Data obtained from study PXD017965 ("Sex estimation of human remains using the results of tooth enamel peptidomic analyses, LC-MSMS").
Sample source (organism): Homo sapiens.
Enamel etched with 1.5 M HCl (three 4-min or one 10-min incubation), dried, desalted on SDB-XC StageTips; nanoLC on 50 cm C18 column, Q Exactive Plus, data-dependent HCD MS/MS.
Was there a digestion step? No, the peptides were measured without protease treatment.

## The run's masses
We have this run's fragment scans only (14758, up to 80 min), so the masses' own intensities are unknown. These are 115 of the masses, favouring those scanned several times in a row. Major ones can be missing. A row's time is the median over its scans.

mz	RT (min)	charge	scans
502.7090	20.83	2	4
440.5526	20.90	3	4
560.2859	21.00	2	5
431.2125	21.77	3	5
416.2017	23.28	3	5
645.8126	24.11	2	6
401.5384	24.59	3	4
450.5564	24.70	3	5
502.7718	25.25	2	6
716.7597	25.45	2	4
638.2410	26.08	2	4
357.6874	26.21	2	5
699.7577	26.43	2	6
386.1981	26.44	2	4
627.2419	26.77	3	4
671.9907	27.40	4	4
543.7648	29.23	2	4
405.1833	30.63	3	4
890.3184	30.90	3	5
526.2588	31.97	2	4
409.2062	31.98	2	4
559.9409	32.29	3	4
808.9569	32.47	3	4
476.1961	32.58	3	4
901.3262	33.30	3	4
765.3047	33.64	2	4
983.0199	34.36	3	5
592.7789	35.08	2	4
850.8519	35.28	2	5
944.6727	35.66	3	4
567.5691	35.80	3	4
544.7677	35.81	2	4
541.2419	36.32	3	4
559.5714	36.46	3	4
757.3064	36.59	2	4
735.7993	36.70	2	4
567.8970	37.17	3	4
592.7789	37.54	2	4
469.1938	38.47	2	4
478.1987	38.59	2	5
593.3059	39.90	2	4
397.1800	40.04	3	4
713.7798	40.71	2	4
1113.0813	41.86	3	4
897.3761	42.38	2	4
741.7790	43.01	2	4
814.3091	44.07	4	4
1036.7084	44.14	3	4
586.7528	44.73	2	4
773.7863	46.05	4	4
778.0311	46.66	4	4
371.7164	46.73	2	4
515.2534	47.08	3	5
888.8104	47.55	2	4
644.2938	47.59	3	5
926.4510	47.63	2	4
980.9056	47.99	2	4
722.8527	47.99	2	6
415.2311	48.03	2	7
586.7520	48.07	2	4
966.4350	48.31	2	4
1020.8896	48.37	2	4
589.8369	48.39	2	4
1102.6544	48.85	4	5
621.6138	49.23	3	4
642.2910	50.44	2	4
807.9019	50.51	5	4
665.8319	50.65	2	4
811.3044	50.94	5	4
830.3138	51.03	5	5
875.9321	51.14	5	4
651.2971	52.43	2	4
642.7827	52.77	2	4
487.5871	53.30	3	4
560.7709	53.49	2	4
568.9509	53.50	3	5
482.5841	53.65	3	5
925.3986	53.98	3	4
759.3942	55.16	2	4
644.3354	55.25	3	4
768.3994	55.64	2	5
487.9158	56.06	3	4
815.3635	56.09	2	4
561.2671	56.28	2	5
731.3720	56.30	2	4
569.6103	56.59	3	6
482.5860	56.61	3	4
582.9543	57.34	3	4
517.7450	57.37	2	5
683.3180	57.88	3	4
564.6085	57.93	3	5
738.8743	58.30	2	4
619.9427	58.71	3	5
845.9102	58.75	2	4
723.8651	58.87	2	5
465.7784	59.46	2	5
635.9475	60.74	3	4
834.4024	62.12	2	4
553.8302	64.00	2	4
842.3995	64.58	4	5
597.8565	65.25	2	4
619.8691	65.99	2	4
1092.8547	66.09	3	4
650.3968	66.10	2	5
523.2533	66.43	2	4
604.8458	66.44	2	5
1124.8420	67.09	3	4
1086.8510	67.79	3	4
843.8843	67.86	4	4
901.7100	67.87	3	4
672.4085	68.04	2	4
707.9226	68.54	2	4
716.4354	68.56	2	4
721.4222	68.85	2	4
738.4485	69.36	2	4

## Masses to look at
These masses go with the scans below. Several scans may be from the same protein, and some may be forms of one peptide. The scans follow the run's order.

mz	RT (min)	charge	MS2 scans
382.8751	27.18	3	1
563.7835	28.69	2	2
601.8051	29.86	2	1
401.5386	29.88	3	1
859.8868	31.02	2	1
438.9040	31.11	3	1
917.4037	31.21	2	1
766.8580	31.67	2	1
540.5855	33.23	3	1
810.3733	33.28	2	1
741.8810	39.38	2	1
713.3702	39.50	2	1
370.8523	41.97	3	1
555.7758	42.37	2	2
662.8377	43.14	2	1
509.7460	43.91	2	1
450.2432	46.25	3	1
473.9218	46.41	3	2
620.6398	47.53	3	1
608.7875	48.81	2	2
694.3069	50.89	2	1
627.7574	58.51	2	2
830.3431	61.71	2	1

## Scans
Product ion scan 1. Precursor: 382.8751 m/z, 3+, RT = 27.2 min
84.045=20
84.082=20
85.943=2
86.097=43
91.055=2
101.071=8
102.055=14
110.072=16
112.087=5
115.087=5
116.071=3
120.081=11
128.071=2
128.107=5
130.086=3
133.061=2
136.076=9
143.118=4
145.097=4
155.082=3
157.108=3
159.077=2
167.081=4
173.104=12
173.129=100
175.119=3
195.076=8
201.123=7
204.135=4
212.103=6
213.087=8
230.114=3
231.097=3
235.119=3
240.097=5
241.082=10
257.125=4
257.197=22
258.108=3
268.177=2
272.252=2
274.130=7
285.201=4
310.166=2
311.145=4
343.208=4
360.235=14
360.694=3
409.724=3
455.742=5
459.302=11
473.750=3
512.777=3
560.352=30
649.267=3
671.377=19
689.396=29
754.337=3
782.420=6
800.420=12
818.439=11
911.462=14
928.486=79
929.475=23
Possible peptides:
- SLQEETVRKG (99%)
Source protein: Collagen alpha-2(I) chain (COL1A2, P08123)
Peak labels:
immonium E-H2O	84.05
immonium K-NH3	84.08
immonium L/I	86.10
immonium Q	101.07
immonium E	102.06
immonium R-NH3	112.09
a2	173.13
b2	201.12
y2	204.14
ET-H2O internal	213.09
QE-CO internal	230.11
ET internal	231.10
QE-H2O internal	240.10
QE internal	258.11
RK internal	285.20
y3-NH3	343.21
y3	360.24
y7^2+	409.72
y4	459.30
y8^2+	473.75
y5	560.35
y6-H2O	671.38
y6	689.40
y7-H2O	800.42
y7	818.44
y8-H2O	928.49
y8-NH3	929.48

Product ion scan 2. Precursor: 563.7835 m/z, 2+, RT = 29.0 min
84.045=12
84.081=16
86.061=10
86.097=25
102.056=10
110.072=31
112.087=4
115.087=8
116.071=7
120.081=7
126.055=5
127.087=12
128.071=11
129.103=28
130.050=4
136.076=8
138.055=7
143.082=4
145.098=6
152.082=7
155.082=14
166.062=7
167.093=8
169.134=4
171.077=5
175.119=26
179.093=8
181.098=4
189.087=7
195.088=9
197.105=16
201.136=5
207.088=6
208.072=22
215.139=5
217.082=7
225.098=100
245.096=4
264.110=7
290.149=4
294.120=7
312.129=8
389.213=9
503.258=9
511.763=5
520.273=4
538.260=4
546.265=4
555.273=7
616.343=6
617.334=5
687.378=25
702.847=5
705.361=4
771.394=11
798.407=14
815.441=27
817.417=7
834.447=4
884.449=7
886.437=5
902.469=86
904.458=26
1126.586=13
Possible peptides:
- SHSQAINVDR (99%)
Source protein: Amelogenin, Y isoform (AMELY, Q99218)
Peak labels:
immonium Q-NH3	84.05
immonium L/I	86.10
immonium H	110.07
immonium R-NH3	112.09
y1	175.12
a2	197.11
b2-H2O	207.09
b2	225.10
y2	290.15
b3-H2O	294.12
b3	312.13
y3	389.21
y4	503.26
y9-NH3^2+	511.76
y9^2+	520.27
parent-NH3^2+	555.27
y5	616.34
y6	687.38
y7-NH3	798.41
y7	815.44
y8-H2O	884.45
y8	902.47

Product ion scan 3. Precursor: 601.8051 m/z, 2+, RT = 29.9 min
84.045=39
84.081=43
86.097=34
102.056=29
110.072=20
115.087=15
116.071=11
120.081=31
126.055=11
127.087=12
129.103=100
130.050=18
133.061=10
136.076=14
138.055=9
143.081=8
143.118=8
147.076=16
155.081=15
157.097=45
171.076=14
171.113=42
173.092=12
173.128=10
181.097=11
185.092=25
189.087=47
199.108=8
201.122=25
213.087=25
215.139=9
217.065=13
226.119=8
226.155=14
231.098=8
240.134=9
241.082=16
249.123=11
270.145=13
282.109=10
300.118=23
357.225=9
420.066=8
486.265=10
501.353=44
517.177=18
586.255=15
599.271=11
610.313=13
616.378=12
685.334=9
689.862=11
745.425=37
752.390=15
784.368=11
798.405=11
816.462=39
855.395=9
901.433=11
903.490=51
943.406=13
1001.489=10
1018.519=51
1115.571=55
Possible peptides:
- SPDSAEDVRKV (99%)
Source protein: Alpha-2-HS-glycoprotein (AHSG, P02765)
Peak labels:
immonium E-H2O	84.05
immonium K-NH3	84.08
immonium E	102.06
a2	157.10
b2	185.09
b3-H2O	282.11
b3	300.12
y4	501.35
y5	616.38
y6	745.43
y7	816.46
y8	903.49
y9-NH3	1001.49
y9	1018.52
y10	1115.57

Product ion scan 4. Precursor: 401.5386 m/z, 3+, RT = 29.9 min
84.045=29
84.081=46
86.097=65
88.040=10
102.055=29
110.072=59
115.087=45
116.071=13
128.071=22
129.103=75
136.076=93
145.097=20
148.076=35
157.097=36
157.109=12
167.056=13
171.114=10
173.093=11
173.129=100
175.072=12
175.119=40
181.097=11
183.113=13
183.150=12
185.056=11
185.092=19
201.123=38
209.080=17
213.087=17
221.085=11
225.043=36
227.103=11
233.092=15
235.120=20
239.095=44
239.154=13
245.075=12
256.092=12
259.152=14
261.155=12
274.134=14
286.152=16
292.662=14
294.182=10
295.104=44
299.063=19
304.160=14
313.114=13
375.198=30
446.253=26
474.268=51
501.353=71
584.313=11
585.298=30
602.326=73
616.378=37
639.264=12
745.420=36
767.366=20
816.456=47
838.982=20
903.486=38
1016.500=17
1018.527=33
Same neutral mass as scan 3, at another charge and at about the same time. The peaks in common include that scan's b2, y4, y5, y6, y7, y8 and y9.
Possible peptides:
- SPDSAEDVRKV (99%)
Source protein: Alpha-2-HS-glycoprotein (AHSG, P02765)
Peak labels:
immonium E-H2O	84.05
immonium K-NH3	84.08
immonium D	88.04
immonium E	102.06
a2	157.10
b2	185.09
y4	501.35
y5	616.38
y6	745.42
y7	816.46
y8	903.49
y9	1018.53

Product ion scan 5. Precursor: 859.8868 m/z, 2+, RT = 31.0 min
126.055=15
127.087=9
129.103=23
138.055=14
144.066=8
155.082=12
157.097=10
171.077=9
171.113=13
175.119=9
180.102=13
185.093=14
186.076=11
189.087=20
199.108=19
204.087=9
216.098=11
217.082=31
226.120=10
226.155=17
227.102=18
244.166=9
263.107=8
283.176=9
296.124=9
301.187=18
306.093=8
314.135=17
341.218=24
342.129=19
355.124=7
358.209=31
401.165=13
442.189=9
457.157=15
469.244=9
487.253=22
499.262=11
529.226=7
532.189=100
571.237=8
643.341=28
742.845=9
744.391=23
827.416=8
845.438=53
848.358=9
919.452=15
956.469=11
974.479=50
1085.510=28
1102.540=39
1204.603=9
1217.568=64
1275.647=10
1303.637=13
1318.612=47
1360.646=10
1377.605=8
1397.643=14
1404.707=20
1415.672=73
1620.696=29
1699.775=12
Possible peptides:
- SESPTDQETTGVEGPKG (99%)
Source protein: Collagen alpha-1(I) chain (COL1A1, P02452)
Peak labels:
GP-CO internal	127.09
GV-CO internal	129.10
GP internal	155.08
GV internal	157.10
PT-CO internal	171.11
SP internal	185.09
a2	189.09
PT internal	199.11
b2	217.08
PK internal	226.16
y3-H2O	283.18
ESP-H2O internal	296.12
y3	301.19
ESP internal	314.14
y4	358.21
b4	401.17
y5-H2O	469.24
y5	487.25
PTDQE internal	571.24
y7	643.34
y15-H2O^2+	742.85
y8	744.39
y9	845.44
y10-H2O	956.47
y10	974.48
y11-NH3	1085.51
y11	1102.54
y12	1217.57
y13	1318.61
y14-H2O	1397.64
y14	1415.67

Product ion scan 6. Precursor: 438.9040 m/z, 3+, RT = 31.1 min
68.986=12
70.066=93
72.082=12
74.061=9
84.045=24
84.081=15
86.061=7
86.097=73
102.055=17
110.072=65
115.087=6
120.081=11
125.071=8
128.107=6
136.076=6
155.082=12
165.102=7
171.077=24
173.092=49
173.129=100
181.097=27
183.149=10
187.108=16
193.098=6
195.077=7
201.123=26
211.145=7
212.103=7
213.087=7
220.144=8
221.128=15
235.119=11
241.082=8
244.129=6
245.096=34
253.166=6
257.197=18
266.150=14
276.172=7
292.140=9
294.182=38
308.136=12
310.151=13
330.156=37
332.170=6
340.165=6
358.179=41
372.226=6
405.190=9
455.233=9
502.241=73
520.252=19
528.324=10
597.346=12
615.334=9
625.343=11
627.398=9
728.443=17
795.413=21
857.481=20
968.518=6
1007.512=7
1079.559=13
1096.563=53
Compared with scan 1, the neutral mass is about 168.09 Da heavier. Shared peaks include that scan's b2. Moved by the same mass: scan 1's y2 to 372.23 (y4 here), y3 to 528.32 (y5 here), y4 to 627.40 (y6 here), y5 to 728.44 (y7 here), y6 to 857.48 (y8 here).
Possible peptides:
- SLQEETVRKGPA (99%)
Source protein: Collagen alpha-2(I) chain (COL1A2, P08123)
Peak labels:
immonium P	70.07
immonium V	72.08
immonium T	74.06
immonium E-H2O	84.05
immonium K-NH3	84.08
immonium L/I	86.10
immonium E	102.06
a2	173.13
y2	187.11
b2	201.12
y3	244.13
y4	372.23
y5	528.32
y6	627.40
y7	728.44
y8	857.48
y9-H2O	968.52
y10-H2O	1096.56

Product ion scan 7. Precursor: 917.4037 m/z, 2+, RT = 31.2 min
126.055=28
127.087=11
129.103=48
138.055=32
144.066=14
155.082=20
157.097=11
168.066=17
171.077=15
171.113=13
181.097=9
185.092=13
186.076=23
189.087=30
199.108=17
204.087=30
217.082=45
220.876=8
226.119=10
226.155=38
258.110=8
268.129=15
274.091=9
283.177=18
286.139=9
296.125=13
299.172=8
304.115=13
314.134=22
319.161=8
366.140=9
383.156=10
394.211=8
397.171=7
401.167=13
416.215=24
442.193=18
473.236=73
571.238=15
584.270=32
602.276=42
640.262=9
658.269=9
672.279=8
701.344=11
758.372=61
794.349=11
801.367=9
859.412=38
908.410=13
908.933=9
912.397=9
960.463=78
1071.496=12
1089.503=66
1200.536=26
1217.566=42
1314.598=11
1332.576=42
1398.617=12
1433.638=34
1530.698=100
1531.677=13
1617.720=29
Compared with scan 5, this peptide measures about 115.03 Da heavier. The peaks in common include that scan's b2 and b4. Shifted by that mass: scan 5's y3 to 416.22 (y4 here), y4 to 473.24 (y5 here), y5 to 602.28 (y6 here), y7 to 758.37 (y8 here), y8 to 859.41 (y9 here).
Possible peptides:
- SESPTDQETTGVEGPKGD (99%)
Source protein: Collagen alpha-1(I) chain (COL1A1, P02452)
Peak labels:
GP-CO internal	127.09
GV-CO internal	129.10
GP internal	155.08
GV internal	157.10
PT-CO internal	171.11
PT-H2O internal	181.10
SP internal	185.09
a2	189.09
PT internal	199.11
b2	217.08
PK internal	226.16
QE internal	258.11
SPT-H2O internal	268.13
GPK internal	283.18
SPT internal	286.14
ESP-H2O internal	296.13
b3	304.12
ESP internal	314.13
y3	319.16
b4-H2O	383.16
b4	401.17
y4	416.22
PTDQ internal	442.19
y5	473.24
PTDQE internal	571.24
y6-H2O	584.27
y6	602.28
PTDQET internal	672.28
y7	701.34
y8	758.37
y9	859.41
parent-H2O^2+	908.41
y10	960.46
y11-H2O	1071.50
y11	1089.50
y12-NH3	1200.54
y12	1217.57
y13-H2O	1314.60
y13	1332.58
y14	1433.64
y15	1530.70
y16	1617.72

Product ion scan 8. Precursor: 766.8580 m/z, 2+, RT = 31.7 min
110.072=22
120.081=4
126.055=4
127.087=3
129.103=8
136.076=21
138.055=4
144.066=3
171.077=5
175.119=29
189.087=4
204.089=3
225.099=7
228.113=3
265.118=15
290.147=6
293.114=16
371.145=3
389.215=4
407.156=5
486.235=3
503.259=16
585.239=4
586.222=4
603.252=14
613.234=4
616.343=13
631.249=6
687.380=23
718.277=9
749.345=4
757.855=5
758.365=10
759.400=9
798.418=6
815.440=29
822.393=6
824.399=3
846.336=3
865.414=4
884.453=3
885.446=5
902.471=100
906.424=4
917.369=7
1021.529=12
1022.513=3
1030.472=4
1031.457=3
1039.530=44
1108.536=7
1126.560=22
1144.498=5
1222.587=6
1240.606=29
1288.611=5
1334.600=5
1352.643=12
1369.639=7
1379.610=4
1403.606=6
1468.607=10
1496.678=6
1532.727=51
Relative to scan 2, the neutral mass is about 406.15 Da heavier. The peaks in common include that scan's y1, y2, y3, y4, y5, y6, y7 and y8. Shifted by that mass: scan 2's b2 to 631.25 (b5 here), b3 to 718.28 (b6 here).
Possible peptides:
- YENSHSQAINVDR (99%)
Source protein: Amelogenin, Y isoform (AMELY, Q99218)
Peak labels:
immonium H	110.07
immonium Y	136.08
y1	175.12
SH internal	225.10
a2	265.12
y2	290.15
b2	293.11
y3	389.22
b3	407.16
y4-NH3	486.24
y4	503.26
a5	603.25
b5-H2O	613.23
y5	616.34
b5	631.25
y6	687.38
b6	718.28
parent-H2O^2+	757.86
y7-NH3	798.42
y7	815.44
b7	846.34
y8-H2O	884.45
y8-NH3	885.45
y8	902.47
b8	917.37
y9-H2O	1021.53
y9-NH3	1022.51
y9	1039.53
y10	1126.56
b10	1144.50
y11-H2O	1222.59
y11	1240.61
y12	1369.64

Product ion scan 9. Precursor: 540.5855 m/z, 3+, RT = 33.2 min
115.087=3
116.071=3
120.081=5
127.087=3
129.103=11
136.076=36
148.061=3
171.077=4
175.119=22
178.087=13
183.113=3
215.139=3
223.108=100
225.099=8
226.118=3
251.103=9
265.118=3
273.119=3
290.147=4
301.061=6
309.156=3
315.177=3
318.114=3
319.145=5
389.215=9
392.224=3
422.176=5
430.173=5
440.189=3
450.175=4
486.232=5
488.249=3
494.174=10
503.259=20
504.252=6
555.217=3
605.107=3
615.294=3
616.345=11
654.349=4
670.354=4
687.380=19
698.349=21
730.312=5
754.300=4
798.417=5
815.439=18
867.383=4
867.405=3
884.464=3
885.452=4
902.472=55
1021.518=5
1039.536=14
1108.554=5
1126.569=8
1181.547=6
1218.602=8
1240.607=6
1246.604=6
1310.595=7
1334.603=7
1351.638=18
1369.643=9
Against scan 8, this peptide measures about 87.03 Da heavier. The peaks in common include that scan's y5, y6, y7, y8, y9, y10, y11 and y12.
Possible peptides:
- SYENSHSQAINVDR (99%)
Source protein: Amelogenin, Y isoform (AMELY, Q99218)
Peak labels:
immonium Y	136.08
y1	175.12
a2	223.11
SH internal	225.10
b2	251.10
y2-NH3	273.12
y2	290.15
y3	389.22
SHSQ internal	440.19
y4-NH3	486.23
y4	503.26
y5	616.35
y6-NH3	670.35
y6	687.38
y7-NH3	798.42
y7	815.44
y8-H2O	884.46
y8-NH3	885.45
y8	902.47
y9-H2O	1021.52
y9	1039.54
y10-H2O	1108.55
y10	1126.57
y11	1240.61
y12-H2O	1351.64
y12	1369.64

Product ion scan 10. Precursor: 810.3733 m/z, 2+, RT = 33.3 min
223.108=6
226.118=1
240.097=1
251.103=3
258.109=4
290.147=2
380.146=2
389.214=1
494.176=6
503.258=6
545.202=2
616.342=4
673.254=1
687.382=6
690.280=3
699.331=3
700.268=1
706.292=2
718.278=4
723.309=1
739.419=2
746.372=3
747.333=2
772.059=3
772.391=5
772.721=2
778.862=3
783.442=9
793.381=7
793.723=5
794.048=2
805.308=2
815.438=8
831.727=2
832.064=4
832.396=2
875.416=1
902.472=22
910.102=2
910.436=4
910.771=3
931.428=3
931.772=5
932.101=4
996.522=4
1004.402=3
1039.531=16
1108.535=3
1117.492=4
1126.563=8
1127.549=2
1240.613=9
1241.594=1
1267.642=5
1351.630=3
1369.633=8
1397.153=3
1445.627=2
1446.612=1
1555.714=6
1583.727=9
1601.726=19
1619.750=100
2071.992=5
The same neutral mass as scan 9, at another charge and at about the same time. Shared peaks include that scan's y5, y6, y7, y8, y9, y10, y11 and y12.
Possible peptides:
- SYENSHSQAINVDR (99%)
Source protein: Amelogenin, Y isoform (AMELY, Q99218)
Peak labels:
a2	223.11
b2	251.10
y2	290.15
b3	380.15
y3	389.21
y4	503.26
y5	616.34
y6	687.38
a6	690.28
b6-H2O	700.27
b6	718.28
b13^2+	723.31
b7	805.31
y7	815.44
y8	902.47
b9	1004.40
y9	1039.53
y10-H2O	1108.54
b10	1117.49
y10	1126.56
y11	1240.61
y12-H2O	1351.63
y12	1369.63
b13	1445.63
parent	1619.75

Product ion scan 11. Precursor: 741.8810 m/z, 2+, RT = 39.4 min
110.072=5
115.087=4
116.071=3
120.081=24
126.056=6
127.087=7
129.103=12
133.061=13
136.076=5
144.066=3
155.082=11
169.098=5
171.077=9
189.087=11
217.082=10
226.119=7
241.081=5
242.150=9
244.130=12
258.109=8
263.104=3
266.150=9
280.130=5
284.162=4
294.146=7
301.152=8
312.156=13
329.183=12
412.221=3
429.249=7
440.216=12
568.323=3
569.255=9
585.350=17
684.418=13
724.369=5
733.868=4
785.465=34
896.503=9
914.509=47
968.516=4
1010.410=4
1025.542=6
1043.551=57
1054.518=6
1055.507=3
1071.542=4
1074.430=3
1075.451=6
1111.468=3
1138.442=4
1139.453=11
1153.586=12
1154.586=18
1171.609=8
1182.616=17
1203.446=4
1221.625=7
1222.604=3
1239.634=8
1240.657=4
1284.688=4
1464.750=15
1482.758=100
Possible peptides:
- (-17.03)-QSLQEETVRKGPAG (99%)
Source protein: Collagen alpha-2(I) chain (COL1A2, P08123)
Peak labels:
GP-CO internal	127.09
GP internal	155.08
PA internal	169.10
a2	171.08
y3-H2O	226.12
LQ internal	242.15
y3	244.13
QE internal	258.11
a3	284.16
b3-H2O	294.15
y4	301.15
b3	312.16
SLQ internal	329.18
y5-NH3	412.22
y5	429.25
b4	440.22
y6-NH3	568.32
b5	569.26
y6	585.35
y7	684.42
y8	785.47
y9-H2O	896.50
y9	914.51
y10-H2O	1025.54
y10	1043.55
b9	1054.52
y11-NH3	1154.59
y11	1171.61
b10	1182.62
b11-H2O	1221.63
b11-NH3	1222.60
b11	1239.63
y12	1284.69
parent	1482.76

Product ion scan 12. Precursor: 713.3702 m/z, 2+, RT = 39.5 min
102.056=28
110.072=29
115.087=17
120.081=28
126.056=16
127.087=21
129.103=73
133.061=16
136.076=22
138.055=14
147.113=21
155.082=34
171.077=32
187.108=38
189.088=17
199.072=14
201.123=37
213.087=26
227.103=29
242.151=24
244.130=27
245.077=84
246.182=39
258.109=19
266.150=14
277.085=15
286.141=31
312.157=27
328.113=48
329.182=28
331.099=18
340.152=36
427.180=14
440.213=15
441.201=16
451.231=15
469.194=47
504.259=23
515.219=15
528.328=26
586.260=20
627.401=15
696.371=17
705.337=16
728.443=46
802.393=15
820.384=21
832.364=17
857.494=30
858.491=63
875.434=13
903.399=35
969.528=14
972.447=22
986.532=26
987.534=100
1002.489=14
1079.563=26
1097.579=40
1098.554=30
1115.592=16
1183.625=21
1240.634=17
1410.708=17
Relative to scan 11, this peptide measures about 57.02 Da lighter. Recurring here: that scan's b3 and b4. Moved by the same mass: scan 11's y3 to 187.11 (y2 here), y4 to 244.13 (y3 here), y6 to 528.33 (y5 here), y7 to 627.40 (y6 here), y8 to 728.44 (y7 here).
Possible peptides:
- (-17.03)-QSLQEETVRKGPA (99%)
Source protein: Collagen alpha-2(I) chain (COL1A2, P08123)
Peak labels:
immonium E	102.06
a2	171.08
y2	187.11
b2	199.07
y3	244.13
b3	312.16
b4	440.21
y5	528.33
y6	627.40
y7	728.44
y8	857.49
y9	986.53

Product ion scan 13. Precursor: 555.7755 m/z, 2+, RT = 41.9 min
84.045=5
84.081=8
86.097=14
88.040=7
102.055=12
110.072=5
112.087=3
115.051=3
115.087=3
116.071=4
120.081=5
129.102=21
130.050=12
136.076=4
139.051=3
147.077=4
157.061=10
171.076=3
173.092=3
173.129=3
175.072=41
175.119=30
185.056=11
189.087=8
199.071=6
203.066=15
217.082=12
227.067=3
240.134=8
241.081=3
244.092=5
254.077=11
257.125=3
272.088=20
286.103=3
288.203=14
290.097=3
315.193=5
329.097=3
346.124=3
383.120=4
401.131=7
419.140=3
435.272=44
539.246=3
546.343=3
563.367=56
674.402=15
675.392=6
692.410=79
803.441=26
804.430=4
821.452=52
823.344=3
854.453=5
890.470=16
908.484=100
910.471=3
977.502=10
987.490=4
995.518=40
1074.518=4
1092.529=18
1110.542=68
Possible peptides:
- DSSEEKFLR (99%)
Source protein: Statherin (STATH, P02808)
Peak labels:
immonium E-H2O	84.05
immonium K-NH3	84.08
immonium L/I	86.10
a1	88.04
immonium E	102.06
immonium R-NH3	112.09
immonium F	120.08
a2	175.07
y1	175.12
b2-H2O	185.06
SE-CO internal	189.09
SE-H2O internal	199.07
b2	203.07
SE internal	217.08
b3-H2O	272.09
y2	288.20
b3	290.10
SEE internal	346.12
b4-H2O	401.13
b4	419.14
y3	435.27
y4-NH3	546.34
y4	563.37
y5-H2O	674.40
y5	692.41
y6-H2O	803.44
y6-NH3	804.43
y6	821.45
b7	823.34
y7-H2O	890.47
y7	908.48
y8-H2O	977.50
y8	995.52
parent	1110.54

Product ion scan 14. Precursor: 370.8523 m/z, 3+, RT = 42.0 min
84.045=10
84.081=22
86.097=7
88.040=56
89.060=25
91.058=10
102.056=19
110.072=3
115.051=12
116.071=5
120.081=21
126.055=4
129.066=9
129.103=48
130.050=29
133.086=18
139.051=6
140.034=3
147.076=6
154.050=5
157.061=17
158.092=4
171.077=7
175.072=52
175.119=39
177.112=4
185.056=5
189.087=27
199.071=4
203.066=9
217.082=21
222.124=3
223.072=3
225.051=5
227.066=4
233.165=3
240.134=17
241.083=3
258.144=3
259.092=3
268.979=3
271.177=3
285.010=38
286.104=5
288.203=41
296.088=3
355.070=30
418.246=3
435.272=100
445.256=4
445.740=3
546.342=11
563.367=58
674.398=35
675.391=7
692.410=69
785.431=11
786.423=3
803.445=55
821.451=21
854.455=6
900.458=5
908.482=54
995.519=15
Same neutral mass as scan 13, in a different charge state and at about the same time. Recurring here: scan 13's y1, y2, y3, y4, y5, y6, y7 and y8.
Possible peptides:
- DSSEEKFLR (99%)
Source protein: Statherin (STATH, P02808)
Peak labels:
immonium E-H2O	84.05
immonium K-NH3	84.08
immonium L/I	86.10
a1	88.04
immonium E	102.06
immonium F	120.08
y1-NH3	158.09
a2	175.07
y1	175.12
b2-H2O	185.06
SE-CO internal	189.09
SE-H2O internal	199.07
b2	203.07
SE internal	217.08
EK-H2O internal	240.13
EE-H2O internal	241.08
EK internal	258.14
EE internal	259.09
y2-NH3	271.18
y2	288.20
y3-NH3	418.25
y3	435.27
y7-H2O^2+	445.74
y4-NH3	546.34
y4	563.37
y5-H2O	674.40
y5	692.41
y6-H2O	803.45
y6	821.45
y7	908.48
y8	995.52

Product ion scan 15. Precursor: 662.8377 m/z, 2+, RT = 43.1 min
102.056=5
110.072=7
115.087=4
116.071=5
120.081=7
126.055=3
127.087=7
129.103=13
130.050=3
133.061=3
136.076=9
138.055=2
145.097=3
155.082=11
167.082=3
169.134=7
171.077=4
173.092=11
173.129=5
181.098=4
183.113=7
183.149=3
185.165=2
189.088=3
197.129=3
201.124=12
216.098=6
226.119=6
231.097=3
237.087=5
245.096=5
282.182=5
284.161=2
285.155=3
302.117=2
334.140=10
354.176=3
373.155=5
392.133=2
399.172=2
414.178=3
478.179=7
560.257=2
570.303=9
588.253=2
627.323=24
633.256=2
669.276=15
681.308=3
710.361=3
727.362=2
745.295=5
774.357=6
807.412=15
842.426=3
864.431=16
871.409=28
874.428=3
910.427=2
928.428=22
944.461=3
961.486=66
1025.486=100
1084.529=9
Possible peptides:
- ISVPGPM(+15.99)GPSGPRG (98%)
Source protein: Collagen alpha-1(I) chain (COL1A1, P02452)
Peak labels:
a2	173.13
b2-H2O	183.11
b2	201.12
b3-H2O	282.18
SVP internal	284.16
GPM(+15.99) internal	302.12
PGPM(+15.99) internal	399.17
y6	570.30
y7	627.32
y8-CH4SO	710.36
y8	774.36
y9-CH4SO	807.41
y10-CH4SO	864.43
y9	871.41
y10-H2O	910.43
y10	928.43
y11-CH4SO	961.49
y11	1025.49

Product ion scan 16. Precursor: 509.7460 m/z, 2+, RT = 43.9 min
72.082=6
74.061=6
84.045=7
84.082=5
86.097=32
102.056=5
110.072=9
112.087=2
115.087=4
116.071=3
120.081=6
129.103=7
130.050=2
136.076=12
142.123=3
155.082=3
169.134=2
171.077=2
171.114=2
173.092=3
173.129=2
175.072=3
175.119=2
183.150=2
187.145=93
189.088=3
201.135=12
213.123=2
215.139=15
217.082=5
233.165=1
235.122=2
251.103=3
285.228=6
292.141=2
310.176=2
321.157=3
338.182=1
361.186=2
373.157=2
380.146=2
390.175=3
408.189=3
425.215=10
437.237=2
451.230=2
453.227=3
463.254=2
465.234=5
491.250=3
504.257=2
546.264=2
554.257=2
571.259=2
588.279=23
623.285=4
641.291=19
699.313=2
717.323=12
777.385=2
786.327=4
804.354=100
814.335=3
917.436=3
Possible peptides: no reliable match

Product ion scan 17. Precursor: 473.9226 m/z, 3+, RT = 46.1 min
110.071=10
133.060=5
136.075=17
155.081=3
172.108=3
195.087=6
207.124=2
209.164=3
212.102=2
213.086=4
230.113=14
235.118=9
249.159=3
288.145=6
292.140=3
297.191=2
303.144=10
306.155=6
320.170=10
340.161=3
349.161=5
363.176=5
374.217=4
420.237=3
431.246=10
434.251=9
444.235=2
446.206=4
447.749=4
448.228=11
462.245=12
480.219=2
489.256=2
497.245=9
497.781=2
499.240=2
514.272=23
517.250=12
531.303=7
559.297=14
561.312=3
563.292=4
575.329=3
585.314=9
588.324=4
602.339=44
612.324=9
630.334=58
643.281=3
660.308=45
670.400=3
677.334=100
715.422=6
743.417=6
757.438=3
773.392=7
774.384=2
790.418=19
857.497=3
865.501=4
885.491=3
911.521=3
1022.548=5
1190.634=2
Possible peptides:
- APHGPGLIYRQPN (99%)
Source protein: Alpha-2-HS-glycoprotein (AHSG, P02765)
Peak labels:
immonium H	110.07
y1	133.06
immonium Y	136.08
GP internal	155.08
HG internal	195.09
PH-CO internal	207.12
y2-H2O	212.10
y2-NH3	213.09
y2	230.11
PH internal	235.12
b3-H2O	288.15
PHG internal	292.14
b3	306.16
YR internal	320.17
y3-H2O	340.16
HGPG internal	349.16
b4	363.18
YRQ internal	448.23
a6	489.26
y4-NH3	497.25
b6-H2O	499.24
y4	514.27
b6	517.25
PHGPGL internal	559.30
IYRQ internal	561.31
a7	602.34
b7-H2O	612.32
b7	630.33
y5-NH3	660.31
y5	677.33
a8	715.42
b8	743.42
y6-NH3	773.39
y6	790.42
b11	1190.63

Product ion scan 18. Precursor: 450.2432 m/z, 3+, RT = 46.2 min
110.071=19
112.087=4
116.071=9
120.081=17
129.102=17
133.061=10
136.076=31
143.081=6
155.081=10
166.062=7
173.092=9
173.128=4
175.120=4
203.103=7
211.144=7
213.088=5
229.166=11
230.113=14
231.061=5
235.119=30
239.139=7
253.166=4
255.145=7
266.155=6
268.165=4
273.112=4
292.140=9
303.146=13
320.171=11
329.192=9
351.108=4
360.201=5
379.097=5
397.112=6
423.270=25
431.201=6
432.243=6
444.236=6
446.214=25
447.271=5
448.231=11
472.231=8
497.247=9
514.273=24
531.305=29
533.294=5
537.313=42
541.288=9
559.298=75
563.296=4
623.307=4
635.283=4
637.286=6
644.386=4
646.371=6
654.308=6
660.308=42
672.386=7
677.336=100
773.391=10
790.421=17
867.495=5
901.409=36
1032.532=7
Compared with scan 17, this peptide measures about 71.04 Da lighter. Recurring here: scan 17's y1, y2, y4, y5 and y6. Moved by the same mass: scan 17's b3 to 235.12 (b2 here), b4 to 292.14 (b3 here), b6 to 446.21 (b5 here), b7 to 559.30 (b6 here), b8 to 672.39 (b7 here).
Possible peptides:
- PHGPGLIYRQPN (99%)
Source protein: Alpha-2-HS-glycoprotein (AHSG, P02765)
Peak labels:
immonium H	110.07
immonium R-NH3	112.09
y1	133.06
immonium Y	136.08
GP internal	155.08
y2-NH3	213.09
y2	230.11
b2	235.12
PGL internal	268.17
b3	292.14
YR internal	320.17
parent-H2O^3+	444.24
b5	446.21
YRQ internal	448.23
y4-NH3	497.25
y4	514.27
a6	531.31
b6-H2O	541.29
b6	559.30
a7	644.39
y5-NH3	660.31
b7	672.39
y5	677.34
y6-NH3	773.39
y6	790.42

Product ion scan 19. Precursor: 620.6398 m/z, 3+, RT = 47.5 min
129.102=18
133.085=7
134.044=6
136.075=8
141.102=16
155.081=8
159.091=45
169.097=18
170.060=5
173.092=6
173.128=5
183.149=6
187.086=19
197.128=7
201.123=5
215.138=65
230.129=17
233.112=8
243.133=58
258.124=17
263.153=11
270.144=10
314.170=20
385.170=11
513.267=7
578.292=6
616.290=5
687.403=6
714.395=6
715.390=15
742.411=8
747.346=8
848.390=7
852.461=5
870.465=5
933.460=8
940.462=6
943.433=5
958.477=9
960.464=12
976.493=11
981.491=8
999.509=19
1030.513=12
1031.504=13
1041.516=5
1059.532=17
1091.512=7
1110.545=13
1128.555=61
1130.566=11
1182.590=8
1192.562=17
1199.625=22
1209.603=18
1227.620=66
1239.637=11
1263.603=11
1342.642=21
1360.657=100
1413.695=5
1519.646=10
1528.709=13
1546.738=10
Possible peptides:
- LEAWPATDKTKQEEVD (99%)
Source protein: Amelogenin, Y isoform (AMELY, Q99218)
Peak labels:
y1	134.04
PA-CO internal	141.10
AT-H2O internal	155.08
immonium W	159.09
PA internal	169.10
AT internal	173.09
a2	215.14
AW-CO internal	230.13
y2	233.11
b2	243.13
AW internal	258.12
PAT internal	270.14
b3	314.17
PATD internal	385.17
PATDK internal	513.27
y6	747.35
y7	848.39
y8-H2O	958.48
y8	976.49
y9	1091.51
y10	1192.56
y11	1263.60
y12-H2O	1342.64
y12	1360.66
y13-H2O	1528.71
y13	1546.74

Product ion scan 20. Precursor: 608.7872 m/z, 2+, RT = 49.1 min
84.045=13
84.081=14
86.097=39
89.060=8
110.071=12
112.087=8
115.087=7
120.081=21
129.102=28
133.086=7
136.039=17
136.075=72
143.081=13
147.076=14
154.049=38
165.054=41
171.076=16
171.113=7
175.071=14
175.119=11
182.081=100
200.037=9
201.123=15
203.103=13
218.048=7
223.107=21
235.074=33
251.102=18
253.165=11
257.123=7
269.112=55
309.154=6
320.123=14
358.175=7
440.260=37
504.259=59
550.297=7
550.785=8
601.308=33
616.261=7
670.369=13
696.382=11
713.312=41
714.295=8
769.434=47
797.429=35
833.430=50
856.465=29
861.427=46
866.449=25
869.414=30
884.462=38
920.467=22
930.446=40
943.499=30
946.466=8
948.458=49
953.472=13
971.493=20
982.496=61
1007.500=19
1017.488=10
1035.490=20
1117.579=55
Possible peptides:
- SM(+15.99)IRPPYSSY (99%)
Source protein: Amelogenin, Y isoform (AMELY, Q99218)
Peak labels:
immonium L/I	86.10
immonium R-NH3	112.09
immonium Y	136.08
SS-CO internal	147.08
b2-CH4SO	171.08
SS internal	175.07
y1	182.08
b2	235.07
y2-H2O	251.10
y2	269.11
PPY internal	358.18
b4-CH4SO	440.26
b4	504.26
b5	601.31
y5	616.26
y6	713.31
b7-CH4SO	797.43
a7	833.43
b7	861.43
y7	869.41
b8-CH4SO	884.46
a8	920.47
b8-H2O	930.45
b8	948.46
b9-CH4SO	971.49
y8	982.50
a9	1007.50
b9-H2O	1017.49
b9	1035.49

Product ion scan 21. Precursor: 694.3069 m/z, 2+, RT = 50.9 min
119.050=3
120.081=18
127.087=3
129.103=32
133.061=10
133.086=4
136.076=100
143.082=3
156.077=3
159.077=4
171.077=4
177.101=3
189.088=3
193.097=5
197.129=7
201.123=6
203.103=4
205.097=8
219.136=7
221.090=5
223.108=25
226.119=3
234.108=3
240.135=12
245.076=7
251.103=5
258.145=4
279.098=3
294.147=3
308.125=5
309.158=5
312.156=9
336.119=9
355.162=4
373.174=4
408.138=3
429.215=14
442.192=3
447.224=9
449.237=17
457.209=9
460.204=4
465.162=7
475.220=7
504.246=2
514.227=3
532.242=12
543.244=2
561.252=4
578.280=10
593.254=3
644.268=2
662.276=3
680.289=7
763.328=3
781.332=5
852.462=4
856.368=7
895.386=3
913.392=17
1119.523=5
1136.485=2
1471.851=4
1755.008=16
Possible peptides:
- (-17.03)-QLSYGYDEKSTGG (95%)
Source protein: Collagen alpha-1(I) chain (COL1A1, P02452)
Peak labels:
y2	133.06
immonium Y	136.08
TG internal	159.08
ST-H2O internal	171.08
ST internal	189.09
YG-CO internal	193.10
a2	197.13
LS internal	201.12
YG internal	221.09
SY-CO internal	223.11
y3	234.11
EK-H2O internal	240.14
DE internal	245.08
SY internal	251.10
EK internal	258.15
YD internal	279.10
b3-H2O	294.15
SYG internal	308.13
b3	312.16
GYD internal	336.12
DEK-H2O internal	355.16
DEK internal	373.17
YDE internal	408.14
a4	447.22
y5	449.24
b4-H2O	457.21
DEKS internal	460.20
GYDE internal	465.16
b4	475.22
a5	504.25
b5-H2O	514.23
b5	532.24
y6-NH3	561.25
y6	578.28
y8	856.37
y9-H2O	895.39
y9	913.39
b10-H2O	1136.49

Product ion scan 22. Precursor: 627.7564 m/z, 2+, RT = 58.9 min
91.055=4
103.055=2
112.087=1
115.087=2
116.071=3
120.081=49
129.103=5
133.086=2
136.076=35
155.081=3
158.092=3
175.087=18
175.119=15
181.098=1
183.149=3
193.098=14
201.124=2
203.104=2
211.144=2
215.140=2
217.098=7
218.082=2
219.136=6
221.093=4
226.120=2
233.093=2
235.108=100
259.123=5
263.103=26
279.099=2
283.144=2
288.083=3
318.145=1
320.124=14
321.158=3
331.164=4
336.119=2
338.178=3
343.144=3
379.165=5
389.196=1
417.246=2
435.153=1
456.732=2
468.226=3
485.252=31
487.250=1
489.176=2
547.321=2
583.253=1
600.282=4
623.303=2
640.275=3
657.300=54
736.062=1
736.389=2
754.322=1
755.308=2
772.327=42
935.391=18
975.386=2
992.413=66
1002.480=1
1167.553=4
Possible peptides:
- DFGYDGDFYR (99%)
Source protein: Collagen alpha-2(I) chain (COL1A2, P08123)
Peak labels:
immonium R-NH3	112.09
immonium F	120.08
immonium Y	136.08
y1-NH3	158.09
y1	175.12
GY-CO internal	193.10
GY internal	221.09
a2	235.11
b2	263.10
YD internal	279.10
DGD internal	288.08
b3	320.12
y2-NH3	321.16
GYD internal	336.12
DGDF internal	435.15
y3-NH3	468.23
y3	485.25
y4-NH3	583.25
y4	600.28
y5-NH3	640.28
y5	657.30
y6-H2O	754.32
y6-NH3	755.31
y6	772.33
y7	935.39
y8-NH3	975.39
y8	992.41

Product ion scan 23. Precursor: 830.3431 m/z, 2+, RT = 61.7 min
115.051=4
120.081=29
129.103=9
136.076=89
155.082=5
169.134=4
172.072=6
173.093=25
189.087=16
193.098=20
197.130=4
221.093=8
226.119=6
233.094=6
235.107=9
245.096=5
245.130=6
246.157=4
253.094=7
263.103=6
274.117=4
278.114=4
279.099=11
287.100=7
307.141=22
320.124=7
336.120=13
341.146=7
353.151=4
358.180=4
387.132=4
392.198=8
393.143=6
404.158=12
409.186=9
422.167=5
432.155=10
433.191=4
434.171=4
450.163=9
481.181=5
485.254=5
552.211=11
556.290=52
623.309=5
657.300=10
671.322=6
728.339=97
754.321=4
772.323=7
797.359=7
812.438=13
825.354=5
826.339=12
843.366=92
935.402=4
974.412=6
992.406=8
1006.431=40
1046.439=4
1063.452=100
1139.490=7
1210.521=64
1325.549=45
Possible peptides:
- GGGYDFGYDGDFYRA (99%)
Source protein: Collagen alpha-2(I) chain (COL1A2, P08123)
Peak labels:
b2	115.05
immonium F	120.08
immonium Y	136.08
b3	172.07
GY-CO internal	193.10
GY internal	221.09
DF-CO internal	235.11
y2	246.16
DF internal	263.10
GGY internal	278.11
YD internal	279.10
DFG internal	320.12
GYD internal	336.12
y3-NH3	392.20
GGYD internal	393.14
a5	422.17
b5-H2O	432.16
b5	450.16
y4	556.29
y5	671.32
y6	728.34
y7-H2O	825.35
y7-NH3	826.34
y7	843.37
y8	1006.43
y9	1063.45
y10	1210.52
y11	1325.55

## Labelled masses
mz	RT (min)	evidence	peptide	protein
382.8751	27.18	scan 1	SLQEETVRKG	COL1A2
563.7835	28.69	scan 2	SHSQAINVDR	AMELY
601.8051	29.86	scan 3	SPDSAEDVRKV	AHSG
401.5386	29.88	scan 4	SPDSAEDVRKV	AHSG
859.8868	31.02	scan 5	SESPTDQETTGVEGPKG	COL1A1
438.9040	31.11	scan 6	SLQEETVRKGPA	COL1A2
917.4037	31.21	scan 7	SESPTDQETTGVEGPKGD	COL1A1
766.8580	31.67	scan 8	YENSHSQAINVDR	AMELY
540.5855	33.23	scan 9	SYENSHSQAINVDR	AMELY
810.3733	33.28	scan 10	SYENSHSQAINVDR	AMELY
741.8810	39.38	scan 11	(-17.03)-QSLQEETVRKGPAG	COL1A2
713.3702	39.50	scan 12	(-17.03)-QSLQEETVRKGPA	COL1A2
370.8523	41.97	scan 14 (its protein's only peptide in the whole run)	DSSEEKFLR	STATH (rests on one peptide)
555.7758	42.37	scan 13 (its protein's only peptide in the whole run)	DSSEEKFLR	STATH (rests on one peptide)
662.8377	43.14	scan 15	ISVPGPM(+15.99)GPSGPRG	COL1A1
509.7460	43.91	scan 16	not assigned	-
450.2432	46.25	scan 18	PHGPGLIYRQPN	AHSG
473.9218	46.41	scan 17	APHGPGLIYRQPN	AHSG
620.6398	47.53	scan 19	LEAWPATDKTKQEEVD	AMELY
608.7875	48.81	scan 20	SM(+15.99)IRPPYSSY	AMELY
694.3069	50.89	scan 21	(-17.03)-QLSYGYDEKSTGG	COL1A1
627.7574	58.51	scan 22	DFGYDGDFYR	COL1A2
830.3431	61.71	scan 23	GGGYDFGYDGDFYRA	COL1A2

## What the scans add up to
- Scans 1, 6, 11, 12, 22 and 23: 6 peptides of Collagen alpha-2(I) chain (COL1A2, P08123). These scans cover residues 23-36 and 1105-1119 of its 1366 residues.
- Scans 2, 8, 9, 10, 19 and 20: 5 peptides of Amelogenin, Y isoform (AMELY, Q99218). These scans cover residues 32-45, 58-67 and 191-206 of its 206 residues.
- Scans 3, 4, 17 and 18: 3 peptides of Alpha-2-HS-glycoprotein (AHSG, P02765). These scans cover residues 19-31 and 135-145 of its 367 residues.
- Scans 5, 7, 15 and 21: 4 peptides of Collagen alpha-1(I) chain (COL1A1, P02452). These scans cover residues 99-116 and 162-188 of its 1464 residues.